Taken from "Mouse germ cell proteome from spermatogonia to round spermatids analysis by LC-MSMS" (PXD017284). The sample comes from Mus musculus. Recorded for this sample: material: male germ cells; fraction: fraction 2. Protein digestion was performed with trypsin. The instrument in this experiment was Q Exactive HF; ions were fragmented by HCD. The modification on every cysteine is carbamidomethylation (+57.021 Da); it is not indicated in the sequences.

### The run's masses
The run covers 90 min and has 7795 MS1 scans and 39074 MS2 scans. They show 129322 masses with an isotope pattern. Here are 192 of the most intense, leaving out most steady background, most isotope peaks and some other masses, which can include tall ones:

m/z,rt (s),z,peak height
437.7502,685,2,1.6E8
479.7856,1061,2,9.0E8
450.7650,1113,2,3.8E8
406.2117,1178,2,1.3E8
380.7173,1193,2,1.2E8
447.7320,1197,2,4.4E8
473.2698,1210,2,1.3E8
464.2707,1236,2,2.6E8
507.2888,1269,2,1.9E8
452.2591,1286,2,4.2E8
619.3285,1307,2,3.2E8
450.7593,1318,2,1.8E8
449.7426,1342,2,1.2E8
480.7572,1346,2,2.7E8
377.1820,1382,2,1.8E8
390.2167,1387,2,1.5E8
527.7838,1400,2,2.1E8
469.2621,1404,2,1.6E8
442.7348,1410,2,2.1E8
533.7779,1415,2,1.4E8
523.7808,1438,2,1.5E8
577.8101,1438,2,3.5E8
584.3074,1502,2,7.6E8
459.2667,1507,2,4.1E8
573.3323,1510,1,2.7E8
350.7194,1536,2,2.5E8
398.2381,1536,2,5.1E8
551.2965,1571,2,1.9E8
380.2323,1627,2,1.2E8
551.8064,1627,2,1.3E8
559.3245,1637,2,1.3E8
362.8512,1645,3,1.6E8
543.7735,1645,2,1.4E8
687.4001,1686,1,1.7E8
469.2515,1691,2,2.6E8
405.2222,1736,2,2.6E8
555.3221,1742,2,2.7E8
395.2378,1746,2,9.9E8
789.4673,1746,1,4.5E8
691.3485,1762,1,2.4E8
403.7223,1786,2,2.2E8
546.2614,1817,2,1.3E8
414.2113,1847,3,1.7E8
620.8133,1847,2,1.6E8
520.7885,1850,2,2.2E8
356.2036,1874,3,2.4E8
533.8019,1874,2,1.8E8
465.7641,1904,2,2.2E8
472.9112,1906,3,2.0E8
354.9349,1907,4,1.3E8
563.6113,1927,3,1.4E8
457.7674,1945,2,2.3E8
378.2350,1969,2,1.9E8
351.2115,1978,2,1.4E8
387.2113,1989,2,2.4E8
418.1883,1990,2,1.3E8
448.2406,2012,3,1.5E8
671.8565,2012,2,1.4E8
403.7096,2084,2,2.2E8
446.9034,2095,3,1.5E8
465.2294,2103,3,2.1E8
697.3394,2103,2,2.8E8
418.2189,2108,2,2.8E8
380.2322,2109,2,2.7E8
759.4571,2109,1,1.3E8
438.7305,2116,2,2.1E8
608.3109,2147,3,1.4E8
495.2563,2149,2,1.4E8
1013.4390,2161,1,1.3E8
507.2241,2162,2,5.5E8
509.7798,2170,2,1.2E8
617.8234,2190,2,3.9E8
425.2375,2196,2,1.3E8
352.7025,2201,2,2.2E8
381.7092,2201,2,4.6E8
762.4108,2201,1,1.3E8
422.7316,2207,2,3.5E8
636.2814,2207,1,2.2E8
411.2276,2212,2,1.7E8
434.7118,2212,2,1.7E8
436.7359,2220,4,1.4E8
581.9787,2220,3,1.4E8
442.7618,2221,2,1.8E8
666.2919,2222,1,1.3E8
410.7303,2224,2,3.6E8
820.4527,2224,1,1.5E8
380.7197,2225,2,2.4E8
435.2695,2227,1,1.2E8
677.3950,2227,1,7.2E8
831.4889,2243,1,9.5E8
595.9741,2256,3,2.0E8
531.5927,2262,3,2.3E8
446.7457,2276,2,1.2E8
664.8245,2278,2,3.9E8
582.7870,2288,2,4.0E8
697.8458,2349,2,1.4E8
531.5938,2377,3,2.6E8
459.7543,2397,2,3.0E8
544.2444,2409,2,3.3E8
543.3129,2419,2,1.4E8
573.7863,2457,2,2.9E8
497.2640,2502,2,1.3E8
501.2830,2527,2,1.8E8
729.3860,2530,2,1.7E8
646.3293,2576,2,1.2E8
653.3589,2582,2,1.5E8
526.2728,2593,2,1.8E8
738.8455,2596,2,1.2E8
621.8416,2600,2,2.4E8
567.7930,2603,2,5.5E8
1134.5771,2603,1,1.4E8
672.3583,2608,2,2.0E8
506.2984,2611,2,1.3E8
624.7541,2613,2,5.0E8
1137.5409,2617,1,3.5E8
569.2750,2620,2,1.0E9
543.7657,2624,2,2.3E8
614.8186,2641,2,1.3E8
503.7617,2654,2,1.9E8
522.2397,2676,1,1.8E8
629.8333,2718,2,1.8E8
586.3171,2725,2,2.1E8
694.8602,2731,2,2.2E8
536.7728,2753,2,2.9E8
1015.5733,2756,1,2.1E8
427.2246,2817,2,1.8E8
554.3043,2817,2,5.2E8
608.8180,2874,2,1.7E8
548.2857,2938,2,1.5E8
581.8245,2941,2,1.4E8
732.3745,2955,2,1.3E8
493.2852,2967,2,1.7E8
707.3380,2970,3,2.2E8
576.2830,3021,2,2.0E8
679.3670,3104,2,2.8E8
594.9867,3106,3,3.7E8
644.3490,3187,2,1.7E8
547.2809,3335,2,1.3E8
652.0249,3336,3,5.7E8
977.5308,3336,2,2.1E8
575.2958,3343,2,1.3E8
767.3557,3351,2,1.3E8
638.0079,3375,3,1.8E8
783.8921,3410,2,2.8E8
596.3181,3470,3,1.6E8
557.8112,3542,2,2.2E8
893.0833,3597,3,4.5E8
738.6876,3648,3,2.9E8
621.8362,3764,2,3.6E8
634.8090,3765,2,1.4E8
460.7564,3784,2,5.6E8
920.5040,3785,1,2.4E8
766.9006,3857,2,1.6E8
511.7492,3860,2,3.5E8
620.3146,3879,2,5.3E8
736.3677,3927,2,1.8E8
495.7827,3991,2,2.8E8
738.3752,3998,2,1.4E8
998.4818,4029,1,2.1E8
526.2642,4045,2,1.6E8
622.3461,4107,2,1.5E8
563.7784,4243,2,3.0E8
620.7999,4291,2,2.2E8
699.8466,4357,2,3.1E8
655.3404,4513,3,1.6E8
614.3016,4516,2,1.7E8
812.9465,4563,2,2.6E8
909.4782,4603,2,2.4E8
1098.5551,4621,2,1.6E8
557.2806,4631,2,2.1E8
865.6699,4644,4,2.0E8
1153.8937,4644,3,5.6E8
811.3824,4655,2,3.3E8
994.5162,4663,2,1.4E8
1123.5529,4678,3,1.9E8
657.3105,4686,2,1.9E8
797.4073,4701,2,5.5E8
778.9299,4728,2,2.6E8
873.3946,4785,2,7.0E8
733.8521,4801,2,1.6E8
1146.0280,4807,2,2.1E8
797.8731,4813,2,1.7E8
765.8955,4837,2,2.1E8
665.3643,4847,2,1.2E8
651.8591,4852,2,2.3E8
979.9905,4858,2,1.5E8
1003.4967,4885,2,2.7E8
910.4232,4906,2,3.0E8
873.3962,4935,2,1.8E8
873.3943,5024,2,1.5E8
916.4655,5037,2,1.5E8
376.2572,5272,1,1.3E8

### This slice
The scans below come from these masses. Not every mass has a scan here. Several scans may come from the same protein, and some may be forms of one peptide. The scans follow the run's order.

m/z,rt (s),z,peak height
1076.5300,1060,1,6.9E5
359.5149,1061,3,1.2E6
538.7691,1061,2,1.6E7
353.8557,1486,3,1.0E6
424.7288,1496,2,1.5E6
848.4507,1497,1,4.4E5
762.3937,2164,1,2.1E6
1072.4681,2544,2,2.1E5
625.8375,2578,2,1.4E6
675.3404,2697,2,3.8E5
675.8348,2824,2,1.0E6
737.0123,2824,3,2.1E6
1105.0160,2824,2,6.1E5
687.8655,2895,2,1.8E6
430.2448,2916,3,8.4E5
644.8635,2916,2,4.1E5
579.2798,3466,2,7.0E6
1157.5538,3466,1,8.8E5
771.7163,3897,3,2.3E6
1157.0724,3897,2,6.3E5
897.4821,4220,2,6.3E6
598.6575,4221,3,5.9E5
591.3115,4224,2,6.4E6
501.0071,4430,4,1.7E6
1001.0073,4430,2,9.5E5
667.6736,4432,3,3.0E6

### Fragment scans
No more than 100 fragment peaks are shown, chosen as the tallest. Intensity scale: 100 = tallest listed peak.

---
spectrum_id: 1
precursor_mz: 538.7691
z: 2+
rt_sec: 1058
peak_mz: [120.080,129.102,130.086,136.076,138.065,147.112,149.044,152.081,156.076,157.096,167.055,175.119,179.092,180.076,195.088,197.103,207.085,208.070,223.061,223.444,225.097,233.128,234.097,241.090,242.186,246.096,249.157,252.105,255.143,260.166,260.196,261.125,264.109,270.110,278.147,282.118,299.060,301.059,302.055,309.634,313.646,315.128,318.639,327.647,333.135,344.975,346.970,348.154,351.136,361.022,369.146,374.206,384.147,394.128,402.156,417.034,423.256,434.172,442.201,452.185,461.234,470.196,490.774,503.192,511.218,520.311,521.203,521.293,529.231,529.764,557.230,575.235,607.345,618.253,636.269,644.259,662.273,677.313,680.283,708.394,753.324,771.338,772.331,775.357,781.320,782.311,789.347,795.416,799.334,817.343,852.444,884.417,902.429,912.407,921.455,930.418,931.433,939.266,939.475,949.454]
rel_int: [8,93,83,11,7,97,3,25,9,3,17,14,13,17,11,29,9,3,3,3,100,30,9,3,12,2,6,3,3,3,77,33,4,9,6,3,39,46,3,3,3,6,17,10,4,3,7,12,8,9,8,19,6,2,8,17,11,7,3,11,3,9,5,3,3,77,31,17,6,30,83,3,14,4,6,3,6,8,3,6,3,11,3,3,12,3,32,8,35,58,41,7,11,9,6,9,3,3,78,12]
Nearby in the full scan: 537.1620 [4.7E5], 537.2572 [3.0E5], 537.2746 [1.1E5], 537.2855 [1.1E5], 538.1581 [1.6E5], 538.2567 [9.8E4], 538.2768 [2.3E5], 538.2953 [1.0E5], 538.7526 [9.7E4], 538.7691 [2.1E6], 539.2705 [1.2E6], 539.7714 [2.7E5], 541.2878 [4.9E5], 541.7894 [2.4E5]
What it could be:
1) HSGSTSPYLK, probability 99%
From: Serine/arginine repetitive matrix protein 2 (Srrm2, Q8BTI8)
Fragment ions: 225.10 [b2]; 147.11 [y1]; 129.10 [y1-18]; 130.09 [y1-17]; 557.23 [b6]; 939.48 [y9]; 520.31 [y4]; 260.20 [y2]; 817.34 [b8]; 852.44 [y8]; 799.33 [b8-18]; 261.13 [int PY]; 789.35 [a8]; 233.13 [int PY-28]; 529.76 [prec-18^2+]; 197.10 [a2]; 374.21 [int PYL]; 318.64 [b7-18^2+]; 607.35 [y5]; 242.19 [y2-18]; 348.15 [int SPY]; 136.08 [immonium Y]; 902.43 [a9]; 423.26 [y3]; 452.19 [b5-18]; 327.65 [b7^2+]; 930.42 [b9]; 470.20 [b5]; 270.11 [b6-18^2+]; 207.09 [b2-18]; 912.41 [b9-18]; 351.14 [b4-18]; 369.15 [b4]; 795.42 [y7]; 921.46 [y9-18]; 708.39 [y6]; 636.27 [b7-18]; 529.23 [a6]; 264.11 [b3-18]; 282.12 [b3]; 461.23 [y9-18^2+]; 442.20 [a5]

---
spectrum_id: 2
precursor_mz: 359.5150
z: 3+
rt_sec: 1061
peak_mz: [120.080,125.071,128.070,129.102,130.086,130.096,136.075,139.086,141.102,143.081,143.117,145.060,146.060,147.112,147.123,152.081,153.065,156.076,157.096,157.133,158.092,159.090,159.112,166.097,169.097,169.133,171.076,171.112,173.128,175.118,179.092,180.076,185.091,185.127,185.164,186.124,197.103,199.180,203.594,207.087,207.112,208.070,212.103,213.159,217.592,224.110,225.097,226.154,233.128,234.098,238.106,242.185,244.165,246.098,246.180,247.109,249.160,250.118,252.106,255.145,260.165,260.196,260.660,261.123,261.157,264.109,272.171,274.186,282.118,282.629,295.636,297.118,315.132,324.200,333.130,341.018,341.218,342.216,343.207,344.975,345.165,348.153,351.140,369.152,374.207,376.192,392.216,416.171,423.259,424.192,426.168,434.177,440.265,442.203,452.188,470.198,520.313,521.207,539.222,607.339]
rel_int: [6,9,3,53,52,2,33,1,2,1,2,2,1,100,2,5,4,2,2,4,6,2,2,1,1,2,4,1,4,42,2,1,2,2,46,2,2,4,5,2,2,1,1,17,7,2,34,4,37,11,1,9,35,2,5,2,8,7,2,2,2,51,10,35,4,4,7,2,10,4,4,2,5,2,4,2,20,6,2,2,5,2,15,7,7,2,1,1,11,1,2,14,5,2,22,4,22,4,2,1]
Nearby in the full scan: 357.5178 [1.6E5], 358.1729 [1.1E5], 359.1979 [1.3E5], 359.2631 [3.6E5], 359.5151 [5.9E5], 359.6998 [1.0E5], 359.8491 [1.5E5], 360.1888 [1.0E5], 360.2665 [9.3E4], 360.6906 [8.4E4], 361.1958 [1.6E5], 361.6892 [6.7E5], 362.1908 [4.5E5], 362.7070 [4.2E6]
Same neutral mass as scan 1, in a different charge state and at about the same time. The peaks in common include that scan's b3, b4, b5, y1, y2, y3, y4 and y5.
What it could be:
1) HSGSTSPYLK, probability 99%
From: Serine/arginine repetitive matrix protein 2 (Srrm2, Q8BTI8)
Fragment ions: 147.11 [y1]; 129.10 [y1-18]; 130.09 [y1-17]; 260.20 [y2]; 233.13 [int PY-28]; 261.12 [int PY]; 225.10 [b2]; 136.08 [immonium Y]; 520.31 [y4]; 452.19 [b5-18]; 351.14 [b4-18]; 423.26 [y3]; 260.66 [y4^2+]; 282.12 [b3]; 242.19 [y2-18]; 374.21 [int PYL]; 369.15 [b4]; 264.11 [b3-18]; 470.20 [b5]; 197.10 [a2]; 157.10 [int SP-28]; 539.22 [b6-18]; 145.06 [int SG]; 348.15 [int SPY]; 207.09 [b2-18]; 185.09 [int SP]; 442.20 [a5]; 607.34 [y5]

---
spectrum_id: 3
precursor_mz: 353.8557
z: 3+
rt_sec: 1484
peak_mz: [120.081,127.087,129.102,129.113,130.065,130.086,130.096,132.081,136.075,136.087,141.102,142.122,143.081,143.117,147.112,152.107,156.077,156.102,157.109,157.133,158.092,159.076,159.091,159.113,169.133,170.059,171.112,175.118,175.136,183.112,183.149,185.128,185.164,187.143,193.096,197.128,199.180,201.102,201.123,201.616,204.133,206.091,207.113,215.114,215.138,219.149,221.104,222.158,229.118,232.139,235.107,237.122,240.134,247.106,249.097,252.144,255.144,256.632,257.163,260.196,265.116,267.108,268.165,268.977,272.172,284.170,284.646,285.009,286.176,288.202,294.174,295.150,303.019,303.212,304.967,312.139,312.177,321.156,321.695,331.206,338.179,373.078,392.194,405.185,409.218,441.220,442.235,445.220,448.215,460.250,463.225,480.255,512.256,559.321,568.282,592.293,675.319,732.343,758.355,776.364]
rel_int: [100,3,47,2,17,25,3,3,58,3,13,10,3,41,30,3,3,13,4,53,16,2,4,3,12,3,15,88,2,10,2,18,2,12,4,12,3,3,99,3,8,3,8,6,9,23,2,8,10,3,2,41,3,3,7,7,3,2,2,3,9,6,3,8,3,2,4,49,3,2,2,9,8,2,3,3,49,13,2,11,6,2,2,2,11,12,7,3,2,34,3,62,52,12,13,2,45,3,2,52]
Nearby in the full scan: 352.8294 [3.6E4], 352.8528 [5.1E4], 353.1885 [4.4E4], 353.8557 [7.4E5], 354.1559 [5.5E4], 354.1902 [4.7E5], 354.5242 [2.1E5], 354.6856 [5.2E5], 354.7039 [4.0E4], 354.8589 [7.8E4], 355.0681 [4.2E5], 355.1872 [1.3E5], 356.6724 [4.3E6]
What it could be:
1) VAITYAEHR, probability 99%
From: Ankyrin repeat and BTB/POZ domain-containing protein 2 (Abtb2, Q7TQI7)
Fragment ions: 175.12 [y1]; 136.08 [immonium Y]; 512.26 [y4]; 776.36 [y6]; 312.18 [y2]; 675.32 [y5]; 143.12 [a2]; 158.09 [y1-17]; 171.11 [b2]; 441.22 [y3]; 295.15 [y2-17]; 157.11 [y1-18]; 286.18 [int AIT]; 268.17 [int AIT-18]; 129.11 [immonium R]; 256.63 [y4^2+]; 758.36 [y6-18]

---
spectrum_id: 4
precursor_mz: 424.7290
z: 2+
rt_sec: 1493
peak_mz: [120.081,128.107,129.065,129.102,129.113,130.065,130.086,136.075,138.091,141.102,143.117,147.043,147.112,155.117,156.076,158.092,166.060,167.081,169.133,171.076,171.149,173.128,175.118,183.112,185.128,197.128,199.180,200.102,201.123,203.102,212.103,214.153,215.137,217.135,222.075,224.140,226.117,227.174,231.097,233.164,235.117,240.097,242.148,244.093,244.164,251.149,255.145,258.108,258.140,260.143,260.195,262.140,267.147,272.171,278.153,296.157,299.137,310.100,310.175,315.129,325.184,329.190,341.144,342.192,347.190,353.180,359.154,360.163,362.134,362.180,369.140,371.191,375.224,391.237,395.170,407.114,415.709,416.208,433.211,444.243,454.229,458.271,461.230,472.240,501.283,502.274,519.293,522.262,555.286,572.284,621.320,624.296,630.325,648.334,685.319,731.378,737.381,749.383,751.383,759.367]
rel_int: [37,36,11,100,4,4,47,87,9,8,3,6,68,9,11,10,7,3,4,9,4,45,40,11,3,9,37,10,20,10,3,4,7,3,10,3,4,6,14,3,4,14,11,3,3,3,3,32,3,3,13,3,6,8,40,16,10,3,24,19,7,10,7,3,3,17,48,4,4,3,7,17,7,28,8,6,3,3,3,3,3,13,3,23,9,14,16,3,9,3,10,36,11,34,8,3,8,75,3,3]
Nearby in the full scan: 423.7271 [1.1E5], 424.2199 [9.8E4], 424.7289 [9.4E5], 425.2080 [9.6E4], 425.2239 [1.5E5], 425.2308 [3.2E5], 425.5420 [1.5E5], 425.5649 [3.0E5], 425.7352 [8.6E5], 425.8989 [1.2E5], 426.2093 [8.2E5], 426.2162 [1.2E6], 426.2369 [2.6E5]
What it could be:
1) VTEQLMK, probability 99%
From: Signal-induced proliferation-associated 1-like protein 1 (Sipa1l1, Q8C0T5)
Fragment ions: 129.10 [y1-18]; 749.38 [y6]; 147.11 [y1]; 359.15 [int TEQ]; 130.09 [y1-17]; 173.13 [a2]; 278.15 [y2]; 648.33 [y5]; 391.24 [y3]; 472.24 [int TEQL]; 201.12 [b2]; 371.19 [int EQL]; 353.18 [int EQL-18]; 519.29 [y4]; 183.11 [b2-18]; 630.33 [y5-18]; 501.28 [y4-18]; 685.32 [b6-17]; 341.14 [int TEQ-18]; 731.38 [y6-18]; 260.14 [y2-18]

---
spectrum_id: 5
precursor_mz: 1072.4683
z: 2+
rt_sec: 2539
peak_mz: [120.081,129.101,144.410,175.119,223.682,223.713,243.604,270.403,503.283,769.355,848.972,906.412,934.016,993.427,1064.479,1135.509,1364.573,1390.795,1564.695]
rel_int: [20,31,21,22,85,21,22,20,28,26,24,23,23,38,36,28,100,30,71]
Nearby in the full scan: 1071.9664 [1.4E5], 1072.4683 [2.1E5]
What it could be:
1) ENSTFSINDAASHTSTMSSR as its M+1 isotope, probability 90%
From: Signal-induced proliferation-associated 1-like protein 1 (Sipa1l1, Q8C0T5)
Fragment ions: 1364.57 [y13]; 1564.70 [y15]; 993.43 [y9]; 1064.48 [y10]; 1135.51 [y11]; 769.36 [y7]; 906.41 [y8]; 175.12 [y1]; 120.08 [immonium F]

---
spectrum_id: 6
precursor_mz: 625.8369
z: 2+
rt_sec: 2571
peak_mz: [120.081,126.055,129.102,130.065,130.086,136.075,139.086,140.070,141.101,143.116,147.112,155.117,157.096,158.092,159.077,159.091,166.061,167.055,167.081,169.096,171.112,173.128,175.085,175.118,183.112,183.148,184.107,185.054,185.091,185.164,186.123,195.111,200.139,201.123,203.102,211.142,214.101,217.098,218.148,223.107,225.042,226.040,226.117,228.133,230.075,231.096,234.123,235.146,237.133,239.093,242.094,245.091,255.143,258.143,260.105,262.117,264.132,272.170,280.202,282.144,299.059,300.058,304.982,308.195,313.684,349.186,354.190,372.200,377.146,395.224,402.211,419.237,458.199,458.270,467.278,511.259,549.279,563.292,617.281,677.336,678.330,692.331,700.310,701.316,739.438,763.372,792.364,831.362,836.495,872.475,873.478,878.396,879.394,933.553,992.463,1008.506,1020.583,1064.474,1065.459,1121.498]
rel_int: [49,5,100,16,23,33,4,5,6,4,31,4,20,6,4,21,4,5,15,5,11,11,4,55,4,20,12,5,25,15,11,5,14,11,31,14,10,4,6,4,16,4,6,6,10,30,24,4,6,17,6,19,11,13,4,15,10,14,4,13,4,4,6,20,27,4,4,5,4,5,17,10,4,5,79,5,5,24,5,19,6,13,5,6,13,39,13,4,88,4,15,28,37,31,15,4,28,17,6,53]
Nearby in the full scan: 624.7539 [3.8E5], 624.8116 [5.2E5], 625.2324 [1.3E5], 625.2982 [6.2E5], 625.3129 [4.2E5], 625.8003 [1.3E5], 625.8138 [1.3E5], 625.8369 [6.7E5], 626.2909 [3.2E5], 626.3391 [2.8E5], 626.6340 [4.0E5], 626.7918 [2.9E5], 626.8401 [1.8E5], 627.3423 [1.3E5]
What it could be:
1) TESPPLPASVPR, probability 99%
From: ATP-dependent DNA helicase Q5 (Recql5, Q8VID5)
Fragment ions: 836.50 [y8]; 467.28 [y9^2+]; 175.12 [y1]; 933.55 [y9]; 203.10 [a2]; 231.10 [b2]; 1020.58 [y10]; 313.68 [y6^2+]; 308.20 [int PPL]; 272.17 [y2]; 282.14 [int SPP]; 739.44 [y7]; 258.14 [int ASV]; 255.14 [y2-17]; 264.13 [int SPP-18]; 158.09 [y1-17]; 395.22 [int SPPL]; 458.27 [y4]
Probably co-isolated: KGWDAEGSPFR/2 at m/z 625.30, with 186.12 [b2]; 372.20 [b3]; 419.24 [y3]; 563.29 [y5]; 692.33 [y6]; 763.37 [y7]; 831.36 [b8]; 878.40 [y8]; 1064.47 [y9]; 1121.50 [y10]

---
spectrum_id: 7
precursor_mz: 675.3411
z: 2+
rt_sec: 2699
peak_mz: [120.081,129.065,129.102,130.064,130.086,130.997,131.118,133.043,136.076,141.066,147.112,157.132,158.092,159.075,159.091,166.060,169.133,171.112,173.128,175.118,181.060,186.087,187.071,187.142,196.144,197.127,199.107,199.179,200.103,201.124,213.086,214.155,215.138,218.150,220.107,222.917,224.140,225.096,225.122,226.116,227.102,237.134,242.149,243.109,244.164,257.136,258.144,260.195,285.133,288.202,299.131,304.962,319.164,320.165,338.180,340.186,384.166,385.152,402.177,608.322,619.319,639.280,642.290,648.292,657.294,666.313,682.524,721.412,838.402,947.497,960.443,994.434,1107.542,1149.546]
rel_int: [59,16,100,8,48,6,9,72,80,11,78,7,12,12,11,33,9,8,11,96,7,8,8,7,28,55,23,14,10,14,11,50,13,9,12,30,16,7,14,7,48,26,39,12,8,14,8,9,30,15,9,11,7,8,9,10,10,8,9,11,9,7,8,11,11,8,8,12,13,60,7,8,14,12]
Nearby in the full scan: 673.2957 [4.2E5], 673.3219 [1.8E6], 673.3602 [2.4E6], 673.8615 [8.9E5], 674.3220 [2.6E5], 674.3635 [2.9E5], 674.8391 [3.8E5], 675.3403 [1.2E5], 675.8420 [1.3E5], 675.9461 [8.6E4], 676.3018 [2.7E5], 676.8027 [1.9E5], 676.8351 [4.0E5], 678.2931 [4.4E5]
What it could be:
1) QLCPELSSSSLK as its M+1 isotope, probability 99%
From: Structure-specific endonuclease subunit EME1 (Eme1, Q8BJW7)
Fragment ions: 129.10 [y1-18]; 147.11 [y1]; 133.04 [immonium C(cam)]; 947.50 [y9]; 214.16 [a2]; 130.09 [y1-17]; 242.15 [b2]; 224.14 [b2-18]; 225.12 [b2-17]; 1107.54 [y10]; 721.41 [y7]; 608.32 [y6]; 384.17 [b3-18]; 340.19 [int PEL]; 402.18 [b3]; 260.20 [y2]; 385.15 [b3-17]

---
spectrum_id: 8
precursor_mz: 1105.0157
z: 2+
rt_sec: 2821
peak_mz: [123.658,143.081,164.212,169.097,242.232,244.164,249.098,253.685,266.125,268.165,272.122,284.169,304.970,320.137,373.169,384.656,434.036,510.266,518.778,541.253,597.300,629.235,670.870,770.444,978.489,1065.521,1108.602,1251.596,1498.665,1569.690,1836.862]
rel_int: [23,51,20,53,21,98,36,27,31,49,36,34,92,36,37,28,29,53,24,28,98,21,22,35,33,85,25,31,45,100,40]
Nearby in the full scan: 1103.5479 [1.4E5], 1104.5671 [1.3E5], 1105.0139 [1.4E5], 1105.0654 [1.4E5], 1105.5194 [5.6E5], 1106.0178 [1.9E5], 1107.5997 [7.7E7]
What it could be:
1) AAETPAVASCWSGPQVSPEHK, probability 99%
From: Serine/arginine repetitive matrix protein 2 (Srrm2, Q8BTI8)
Fragment ions: 1569.69 [y14]; 597.30 [y5]; 1065.52 [y10]; 169.10 [int PA]; 510.27 [y4]; 143.08 [b2]; 268.17 [int PAV]; 1498.67 [y13]; 1836.86 [y17]; 373.17 [b4]; 272.12 [b3]; 284.17 [y2]; 978.49 [y9]; 1251.60 [y11]; 541.25 [b6]

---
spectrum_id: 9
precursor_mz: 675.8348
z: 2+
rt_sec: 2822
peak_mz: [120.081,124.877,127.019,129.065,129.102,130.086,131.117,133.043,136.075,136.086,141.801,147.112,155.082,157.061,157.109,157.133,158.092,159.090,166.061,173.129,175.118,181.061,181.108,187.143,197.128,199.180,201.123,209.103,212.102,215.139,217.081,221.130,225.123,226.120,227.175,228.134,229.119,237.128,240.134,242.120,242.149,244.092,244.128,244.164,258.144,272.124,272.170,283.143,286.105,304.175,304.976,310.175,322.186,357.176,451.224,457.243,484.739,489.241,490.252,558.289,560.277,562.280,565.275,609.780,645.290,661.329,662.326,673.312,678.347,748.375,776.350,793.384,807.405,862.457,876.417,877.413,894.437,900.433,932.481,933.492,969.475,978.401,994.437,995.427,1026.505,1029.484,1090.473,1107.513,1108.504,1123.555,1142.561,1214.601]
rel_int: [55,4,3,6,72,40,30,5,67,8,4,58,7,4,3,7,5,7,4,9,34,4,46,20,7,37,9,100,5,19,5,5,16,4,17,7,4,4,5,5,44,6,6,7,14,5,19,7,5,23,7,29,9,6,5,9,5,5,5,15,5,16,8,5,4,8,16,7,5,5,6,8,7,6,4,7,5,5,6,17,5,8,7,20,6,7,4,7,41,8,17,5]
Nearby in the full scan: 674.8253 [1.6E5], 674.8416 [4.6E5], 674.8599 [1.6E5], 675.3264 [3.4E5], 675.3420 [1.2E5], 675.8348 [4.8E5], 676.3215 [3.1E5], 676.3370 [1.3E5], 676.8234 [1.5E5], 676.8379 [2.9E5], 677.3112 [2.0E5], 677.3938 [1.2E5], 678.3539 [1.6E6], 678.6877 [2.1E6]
What it could be:
1) HAIENIDTFYK, probability 99%
From: Breast cancer type 2 susceptibility protein homolog (Brca2, P97929)
Fragment ions: 209.10 [b2]; 129.10 [y1-18]; 136.08 [immonium Y]; 147.11 [y1]; 120.08 [immonium F]; 181.11 [a2]; 130.09 [y1-17]; 310.18 [y2]; 304.18 [b3-18]; 1142.56 [y9]; 558.29 [y4]; 201.12 [int ID-28]; 322.19 [b3]; 457.24 [y3]; 661.33 [b6-17]; 793.38 [b7]; 565.28 [b5]; 877.41 [b8-17]; 283.14 [b5^2+]; 673.31 [y5]; 228.13 [int NI]; 1029.48 [y8]; 244.09 [int EN]; 776.35 [b7-17]; 357.18 [int IEN]; 900.43 [y7]; 451.22 [b4]; 678.35 [b6]; 217.08 [int DT]; 894.44 [b8]; 876.42 [b8-18]; 229.12 [int ID]

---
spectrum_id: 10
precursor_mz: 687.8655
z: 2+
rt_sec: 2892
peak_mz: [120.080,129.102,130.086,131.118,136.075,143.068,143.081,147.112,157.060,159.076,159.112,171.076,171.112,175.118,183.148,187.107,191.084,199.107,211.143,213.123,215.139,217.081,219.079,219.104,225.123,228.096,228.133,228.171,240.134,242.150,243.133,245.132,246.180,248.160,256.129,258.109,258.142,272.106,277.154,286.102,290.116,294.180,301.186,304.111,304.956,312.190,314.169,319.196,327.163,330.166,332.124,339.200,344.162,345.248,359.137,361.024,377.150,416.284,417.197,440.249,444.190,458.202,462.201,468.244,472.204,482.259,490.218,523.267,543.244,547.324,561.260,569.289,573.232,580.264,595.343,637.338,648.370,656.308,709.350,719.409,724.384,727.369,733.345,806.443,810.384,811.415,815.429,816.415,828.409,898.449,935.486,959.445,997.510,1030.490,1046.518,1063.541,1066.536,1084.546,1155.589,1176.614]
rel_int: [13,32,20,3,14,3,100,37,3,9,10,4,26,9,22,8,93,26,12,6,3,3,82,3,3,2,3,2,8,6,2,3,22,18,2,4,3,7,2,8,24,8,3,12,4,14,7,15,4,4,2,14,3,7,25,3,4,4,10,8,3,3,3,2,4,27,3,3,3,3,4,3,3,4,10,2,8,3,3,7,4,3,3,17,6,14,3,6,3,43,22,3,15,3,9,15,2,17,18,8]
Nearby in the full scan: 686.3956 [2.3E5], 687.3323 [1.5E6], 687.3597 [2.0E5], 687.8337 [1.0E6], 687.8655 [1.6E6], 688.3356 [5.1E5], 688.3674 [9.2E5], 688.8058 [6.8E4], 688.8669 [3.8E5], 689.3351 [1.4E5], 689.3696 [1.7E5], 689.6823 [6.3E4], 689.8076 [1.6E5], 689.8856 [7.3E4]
What it could be:
1) TPLQESATMAVVK, probability 99%
From: ATP-dependent DNA helicase Q5 (Recql5, Q8VID5)
Fragment ions: 147.11 [y1]; 129.10 [y1-18]; 171.11 [a2]; 199.11 [b2]; 935.49 [y9]; 246.18 [y2]; 130.09 [y1-17]; 806.44 [y8]; 1063.54 [y10]; 339.20 [int PLQ]; 312.19 [b3]; 1046.52 [y10-17]; 440.25 [b4]; 294.18 [b3-18]; 648.37 [y6]; 1176.61 [y11]; 345.25 [y3]; 719.41 [y7]; 416.28 [y4]; 1030.49 [b10]; 828.41 [b8]; 709.35 [b7-18]; 569.29 [b5]; 547.32 [y5]; 727.37 [b7]; 523.27 [y10-18^2+]; 959.45 [b9]; 637.34 [y12^2+]; 228.17 [y2-18]; 468.24 [y9^2+]
Probably co-isolated: SMASVSSEIYATK/2 at m/z 687.33, with 219.08 [b2]; 248.16 [y2]; 290.12 [b3]; 319.20 [y3]; 377.15 [b4]; 482.26 [y4]; 595.34 [y5]; 724.38 [y6]; 811.42 [y7]; 898.45 [y8]; 997.51 [y9]; 1084.55 [y10]; 1155.59 [y11]

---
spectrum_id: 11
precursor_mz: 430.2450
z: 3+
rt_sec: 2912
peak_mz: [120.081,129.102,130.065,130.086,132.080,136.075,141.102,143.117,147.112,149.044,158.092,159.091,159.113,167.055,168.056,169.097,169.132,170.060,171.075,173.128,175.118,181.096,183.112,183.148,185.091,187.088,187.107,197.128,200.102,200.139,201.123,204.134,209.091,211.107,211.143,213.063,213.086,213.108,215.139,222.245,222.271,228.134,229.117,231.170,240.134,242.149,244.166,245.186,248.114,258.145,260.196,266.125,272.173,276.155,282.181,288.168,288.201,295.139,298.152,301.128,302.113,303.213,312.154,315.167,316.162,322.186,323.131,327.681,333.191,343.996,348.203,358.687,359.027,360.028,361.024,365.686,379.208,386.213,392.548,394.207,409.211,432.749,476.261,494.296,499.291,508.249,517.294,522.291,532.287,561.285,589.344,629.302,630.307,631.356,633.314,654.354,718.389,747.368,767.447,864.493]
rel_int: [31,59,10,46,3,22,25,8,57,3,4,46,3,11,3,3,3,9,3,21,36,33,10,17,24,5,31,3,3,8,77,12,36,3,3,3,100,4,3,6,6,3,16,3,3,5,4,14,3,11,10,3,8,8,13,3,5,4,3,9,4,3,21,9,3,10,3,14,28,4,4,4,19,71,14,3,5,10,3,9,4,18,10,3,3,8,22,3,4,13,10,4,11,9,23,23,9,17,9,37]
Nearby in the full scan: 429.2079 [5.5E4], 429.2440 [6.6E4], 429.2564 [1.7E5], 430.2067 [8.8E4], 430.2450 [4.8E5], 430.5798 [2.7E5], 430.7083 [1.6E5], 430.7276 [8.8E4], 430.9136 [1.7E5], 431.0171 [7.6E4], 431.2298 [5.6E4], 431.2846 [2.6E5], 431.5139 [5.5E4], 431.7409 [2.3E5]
What it could be:
1) IPDVPLHGALEK, probability 99%
From: Structure-specific endonuclease subunit EME1 (Eme1, Q8BJW7)
Fragment ions: 129.10 [y1-18]; 147.11 [y1]; 130.09 [y1-17]; 864.49 [y8]; 654.35 [y6]; 517.29 [y5]; 432.75 [y8^2+]; 183.15 [a2]; 327.68 [y6^2+]; 258.15 [y2-18]; 276.16 [y2]; 392.55 [y11^3+]; 211.14 [b2]; 494.30 [a5]; 499.29 [y5-18]; 522.29 [b5]

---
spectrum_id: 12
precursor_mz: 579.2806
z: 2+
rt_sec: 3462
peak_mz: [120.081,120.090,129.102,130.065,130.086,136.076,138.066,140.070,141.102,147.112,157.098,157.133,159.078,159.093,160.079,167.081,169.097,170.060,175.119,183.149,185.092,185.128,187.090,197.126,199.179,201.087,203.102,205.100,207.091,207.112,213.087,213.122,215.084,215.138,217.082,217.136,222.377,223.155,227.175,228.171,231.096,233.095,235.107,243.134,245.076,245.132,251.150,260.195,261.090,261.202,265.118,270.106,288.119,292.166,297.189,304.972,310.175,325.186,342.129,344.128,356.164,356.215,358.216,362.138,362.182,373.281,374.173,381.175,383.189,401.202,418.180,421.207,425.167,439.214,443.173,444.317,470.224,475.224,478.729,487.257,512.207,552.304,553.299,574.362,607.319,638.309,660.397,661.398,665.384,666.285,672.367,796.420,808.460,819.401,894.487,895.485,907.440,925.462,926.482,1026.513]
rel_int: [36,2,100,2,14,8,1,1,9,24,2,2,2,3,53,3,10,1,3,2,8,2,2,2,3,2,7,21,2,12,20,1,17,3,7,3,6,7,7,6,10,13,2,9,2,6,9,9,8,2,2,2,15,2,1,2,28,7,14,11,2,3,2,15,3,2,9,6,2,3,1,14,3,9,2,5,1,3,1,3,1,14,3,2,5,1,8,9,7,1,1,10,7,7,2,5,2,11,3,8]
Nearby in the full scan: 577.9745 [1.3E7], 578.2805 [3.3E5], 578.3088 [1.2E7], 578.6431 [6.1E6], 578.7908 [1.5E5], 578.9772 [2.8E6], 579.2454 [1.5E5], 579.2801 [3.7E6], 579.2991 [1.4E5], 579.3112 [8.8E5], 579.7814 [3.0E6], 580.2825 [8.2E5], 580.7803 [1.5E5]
What it could be:
1) MTEMILEYK, probability 99%
From: Kinetochore protein Spc25 (Spc25, Q3UA16)
Fragment ions: 129.10 [y1-18]; 310.18 [y2]; 147.11 [y1]; 205.10 [a2]; 215.08 [b2-18]; 362.14 [b3]; 552.30 [y4]; 130.09 [y1-17]; 421.21 [y3-18]; 233.10 [b2]; 344.13 [b3-18]; 925.46 [y7]; 796.42 [y6]; 374.17 [int EMI]; 439.21 [y3]; 136.08 [immonium Y]; 1026.51 [y8]; 665.38 [y5]; 487.26 [int EMIL]; 356.22 [int ILE]; 292.17 [y2-18]; 356.16 [int EMI-18]; 358.22 [int MIL]

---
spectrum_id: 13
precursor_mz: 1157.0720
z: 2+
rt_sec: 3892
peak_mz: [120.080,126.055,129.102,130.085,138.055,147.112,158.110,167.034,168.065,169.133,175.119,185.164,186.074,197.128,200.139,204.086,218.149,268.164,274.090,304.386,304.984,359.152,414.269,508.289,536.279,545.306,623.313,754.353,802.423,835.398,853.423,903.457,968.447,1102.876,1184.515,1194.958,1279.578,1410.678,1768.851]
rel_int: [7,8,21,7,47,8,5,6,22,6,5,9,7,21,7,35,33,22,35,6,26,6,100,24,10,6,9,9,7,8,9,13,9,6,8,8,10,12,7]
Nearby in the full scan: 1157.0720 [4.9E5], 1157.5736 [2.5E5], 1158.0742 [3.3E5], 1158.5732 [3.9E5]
What it could be:
1) VIEGHSMVDESLITGEAMPVAK, probability 99%
From: Copper-transporting ATPase 1 (Atp7a, Q64430)
Fragment ions: 414.27 [y4]; 218.15 [y2]; 508.29 [a5]; 268.16 [int PVA]; 129.10 [y1-18]; 197.13 [int PV]; 903.46 [y9]; 1410.68 [b13]; 1279.58 [b12-18]; 536.28 [b5]; 185.16 [a2]; 968.45 [b9]; 623.31 [b6]; 754.35 [b7]; 853.42 [b8]; 835.40 [b8-18]; 147.11 [y1]; 1184.52 [b11]; 200.14 [y2-18]; 130.09 [y1-17]; 1768.85 [b17]; 545.31 [y5]; 359.15 [int TGEA]; 169.13 [int PV-28]

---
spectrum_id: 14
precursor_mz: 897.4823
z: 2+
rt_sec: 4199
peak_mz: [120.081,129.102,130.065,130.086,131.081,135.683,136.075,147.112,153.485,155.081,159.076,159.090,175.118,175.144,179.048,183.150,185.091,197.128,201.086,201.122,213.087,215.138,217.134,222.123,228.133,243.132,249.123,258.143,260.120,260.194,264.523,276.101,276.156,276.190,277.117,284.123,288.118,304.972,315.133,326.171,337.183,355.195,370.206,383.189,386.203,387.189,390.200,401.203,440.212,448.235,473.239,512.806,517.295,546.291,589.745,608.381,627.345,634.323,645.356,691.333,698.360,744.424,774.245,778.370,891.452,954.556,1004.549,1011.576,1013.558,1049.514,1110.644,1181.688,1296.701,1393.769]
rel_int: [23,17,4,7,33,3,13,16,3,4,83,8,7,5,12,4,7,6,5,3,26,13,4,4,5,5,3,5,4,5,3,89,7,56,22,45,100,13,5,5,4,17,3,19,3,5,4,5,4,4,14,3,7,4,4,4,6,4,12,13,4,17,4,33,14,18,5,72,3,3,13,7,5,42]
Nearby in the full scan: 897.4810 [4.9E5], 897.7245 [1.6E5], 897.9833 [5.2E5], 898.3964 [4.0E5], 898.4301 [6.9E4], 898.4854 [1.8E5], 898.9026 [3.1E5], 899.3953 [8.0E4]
What it could be:
1) SAELPDAVGPIVQLQEK, probability 99%
From: KH domain-containing RNA-binding protein QKI (Qki, Q9QYS9)
Fragment ions: 288.12 [b3]; 159.08 [b2]; 1011.58 [y9]; 284.12 [int PDA]; 1393.77 [y13]; 131.08 [a2]; 213.09 [int PD]; 383.19 [b4-18]; 954.56 [y8]; 129.10 [y1-18]; 744.42 [y6]; 147.11 [y1]; 215.14 [int EL-28]; 1110.64 [y10]; 645.36 [y5]; 130.09 [y1-17]; 185.09 [int PD-28]; 517.30 [y4]; 276.16 [y2]; 1181.69 [y11]; 627.35 [y5-18]; 243.13 [int EL]; 258.14 [y2-18]; 387.19 [y3-17]; 201.09 [int AE]; 401.20 [b4]; 326.17 [int LPD]; 228.13 [int VQ]; 1296.70 [y12]; 440.21 [int PDAVG]; 155.08 [int GP]; 260.12 [a3]; 386.20 [y3-18]; 370.21 [int QLQ]

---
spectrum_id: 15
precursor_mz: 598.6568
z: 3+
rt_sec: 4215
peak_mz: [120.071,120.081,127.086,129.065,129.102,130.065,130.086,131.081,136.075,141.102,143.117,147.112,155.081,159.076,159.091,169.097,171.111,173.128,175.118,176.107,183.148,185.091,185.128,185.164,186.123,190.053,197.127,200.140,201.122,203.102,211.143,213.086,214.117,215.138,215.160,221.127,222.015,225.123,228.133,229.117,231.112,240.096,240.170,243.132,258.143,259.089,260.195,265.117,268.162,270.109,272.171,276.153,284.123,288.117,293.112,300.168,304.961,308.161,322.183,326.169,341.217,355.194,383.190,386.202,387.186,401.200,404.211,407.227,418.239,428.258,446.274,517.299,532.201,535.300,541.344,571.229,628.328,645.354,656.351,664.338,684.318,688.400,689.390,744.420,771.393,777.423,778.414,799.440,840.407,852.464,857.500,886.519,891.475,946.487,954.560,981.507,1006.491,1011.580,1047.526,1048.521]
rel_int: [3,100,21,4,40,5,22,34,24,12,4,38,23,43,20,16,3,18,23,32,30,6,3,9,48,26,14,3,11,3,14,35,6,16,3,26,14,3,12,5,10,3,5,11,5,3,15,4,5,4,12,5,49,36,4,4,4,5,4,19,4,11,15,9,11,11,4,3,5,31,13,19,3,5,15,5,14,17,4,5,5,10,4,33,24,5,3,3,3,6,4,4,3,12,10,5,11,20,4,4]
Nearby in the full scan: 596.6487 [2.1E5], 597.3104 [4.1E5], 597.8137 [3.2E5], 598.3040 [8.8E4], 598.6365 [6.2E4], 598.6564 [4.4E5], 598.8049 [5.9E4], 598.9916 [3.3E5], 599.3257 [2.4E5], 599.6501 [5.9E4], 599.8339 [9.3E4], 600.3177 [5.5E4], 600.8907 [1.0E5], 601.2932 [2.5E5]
Same neutral mass as scan 14, at another charge and at about the same time. The peaks in common include scan 14's b4, y1, y2, y4, y5, y6, y8 and y9.
What it could be:
1) SAELPDAVGPIVQLQEK, probability 99%
From: KH domain-containing RNA-binding protein QKI (Qki, Q9QYS9)
Fragment ions: 284.12 [int PDA]; 159.08 [b2]; 129.10 [y1-18]; 147.11 [y1]; 288.12 [b3]; 131.08 [a2]; 744.42 [y6]; 130.09 [y1-17]; 1011.58 [y9]; 517.30 [y4]; 326.17 [int LPD]; 645.35 [y5]; 383.19 [b4-18]; 628.33 [y5-17]; 228.13 [int AVG]; 401.20 [b4]; 387.19 [y3-17]; 954.56 [y8]; 386.20 [y3-18]; 684.32 [b7]; 258.14 [y2-18]; 268.16 [int GPI]; 276.15 [y2]; 341.22 [int IVQ]; 404.21 [y3]; 270.11 [b3-18]; 857.50 [y7]; 840.41 [b9]

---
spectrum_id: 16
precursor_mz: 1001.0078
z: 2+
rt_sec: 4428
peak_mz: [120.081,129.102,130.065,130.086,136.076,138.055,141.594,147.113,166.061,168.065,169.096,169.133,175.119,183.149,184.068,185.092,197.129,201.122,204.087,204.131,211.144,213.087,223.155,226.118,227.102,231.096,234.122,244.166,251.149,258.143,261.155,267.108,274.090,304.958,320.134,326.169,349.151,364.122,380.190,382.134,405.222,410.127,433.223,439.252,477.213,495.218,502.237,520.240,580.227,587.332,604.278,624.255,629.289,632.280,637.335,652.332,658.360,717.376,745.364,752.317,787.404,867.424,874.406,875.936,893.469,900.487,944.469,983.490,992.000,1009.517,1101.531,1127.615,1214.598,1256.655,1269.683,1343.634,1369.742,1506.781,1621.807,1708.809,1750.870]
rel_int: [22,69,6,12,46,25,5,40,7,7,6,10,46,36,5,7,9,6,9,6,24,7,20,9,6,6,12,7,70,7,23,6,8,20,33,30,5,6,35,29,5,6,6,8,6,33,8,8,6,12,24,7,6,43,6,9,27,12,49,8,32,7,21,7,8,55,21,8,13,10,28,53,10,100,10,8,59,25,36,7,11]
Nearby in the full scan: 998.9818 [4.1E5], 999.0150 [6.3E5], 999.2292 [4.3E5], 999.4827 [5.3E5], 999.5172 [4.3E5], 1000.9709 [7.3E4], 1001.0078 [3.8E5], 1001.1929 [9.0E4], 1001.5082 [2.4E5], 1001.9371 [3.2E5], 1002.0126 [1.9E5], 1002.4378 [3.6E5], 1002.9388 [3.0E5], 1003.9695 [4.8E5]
What it could be:
1) LHEDHLEQVLEAAAQAAR, probability 99%
From: Exosome complex component RRP41 (Exosc4, Q921I9)
Fragment ions: 1256.66 [y12]; 251.15 [b2]; 1369.74 [y13]; 900.49 [y9]; 1127.62 [y11]; 745.36 [b6]; 175.12 [y1]; 632.28 [b5]; 1621.81 [y15]; 380.19 [b3]; 495.22 [b4]; 787.40 [y8]; 382.13 [int HED]; 1101.53 [b9]; 658.36 [y7]; 604.28 [a5]; 944.47 [y17^2+]; 874.41 [b7]; 223.16 [a2]; 992.00 [prec-18^2+]; 587.33 [y6]; 1750.87 [y16]; 875.94 [y16^2+]; 867.42 [y16-17^2+]; 267.11 [int HE]; 364.12 [int HED-18]; 477.21 [b4-18]

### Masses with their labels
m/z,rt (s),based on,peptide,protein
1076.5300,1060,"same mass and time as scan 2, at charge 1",HSGSTSPYLK,Srrm2
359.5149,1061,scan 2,HSGSTSPYLK,Srrm2
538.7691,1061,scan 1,HSGSTSPYLK,Srrm2
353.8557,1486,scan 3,VAITYAEHR,Abtb2
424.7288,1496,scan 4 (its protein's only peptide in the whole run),VTEQLMK,Sipa1l1 (rests on one peptide)
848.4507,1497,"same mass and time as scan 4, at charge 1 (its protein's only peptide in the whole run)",VTEQLMK,Sipa1l1 (rests on one peptide)
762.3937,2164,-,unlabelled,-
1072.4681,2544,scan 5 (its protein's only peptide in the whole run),ENSTFSINDAASHTSTMSSR as its M+1 isotope,Sipa1l1 (rests on one peptide)
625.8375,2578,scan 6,TESPPLPASVPR,Recql5
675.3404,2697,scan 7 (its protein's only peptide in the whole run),QLCPELSSSSLK as its M+1 isotope,Eme1 (rests on one peptide)
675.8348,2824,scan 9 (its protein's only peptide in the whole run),HAIENIDTFYK,Brca2 (rests on one peptide)
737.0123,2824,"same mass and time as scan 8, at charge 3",AAETPAVASCWSGPQVSPEHK,Srrm2
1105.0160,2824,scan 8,AAETPAVASCWSGPQVSPEHK,Srrm2
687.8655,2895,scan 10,TPLQESATMAVVK,Recql5
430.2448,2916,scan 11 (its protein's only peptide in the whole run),IPDVPLHGALEK,Eme1 (rests on one peptide)
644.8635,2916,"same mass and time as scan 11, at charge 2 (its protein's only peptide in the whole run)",IPDVPLHGALEK,Eme1 (rests on one peptide)
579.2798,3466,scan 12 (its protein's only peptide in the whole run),MTEMILEYK,Spc25 (rests on one peptide)
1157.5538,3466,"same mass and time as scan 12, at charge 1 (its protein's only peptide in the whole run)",MTEMILEYK,Spc25 (rests on one peptide)
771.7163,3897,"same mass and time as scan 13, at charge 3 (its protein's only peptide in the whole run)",VIEGHSMVDESLITGEAMPVAK,Atp7a (rests on one peptide)
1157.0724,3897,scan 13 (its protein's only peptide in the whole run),VIEGHSMVDESLITGEAMPVAK,Atp7a (rests on one peptide)
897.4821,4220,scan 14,SAELPDAVGPIVQLQEK,Qki
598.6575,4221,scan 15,SAELPDAVGPIVQLQEK,Qki
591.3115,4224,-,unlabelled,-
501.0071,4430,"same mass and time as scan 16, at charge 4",LHEDHLEQVLEAAAQAAR,Exosc4
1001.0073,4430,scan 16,LHEDHLEQVLEAAAQAAR,Exosc4
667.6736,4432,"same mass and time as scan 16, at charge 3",LHEDHLEQVLEAAAQAAR,Exosc4

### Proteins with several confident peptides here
- Scans 1, 2 and 8: 2 peptides of Serine/arginine repetitive matrix protein 2 (Srrm2, Q8BTI8). These scans cover residues 959-968 and 1253-1273 of its 2703 residues.
- Scans 4 and 5: 2 peptides of Signal-induced proliferation-associated 1-like protein 1 (Sipa1l1, Q8C0T5). These scans cover residues 595-601 and 1389-1408 of its 1782 residues.
- Scans 6 and 10: 2 peptides of ATP-dependent DNA helicase Q5 (Recql5, Q8VID5). These scans cover residues 31-43 and 771-782 of its 982 residues.
- Scans 7 and 11: 2 peptides of Structure-specific endonuclease subunit EME1 (Eme1, Q8BJW7). These scans cover residues 109-120 and 143-154 of its 570 residues.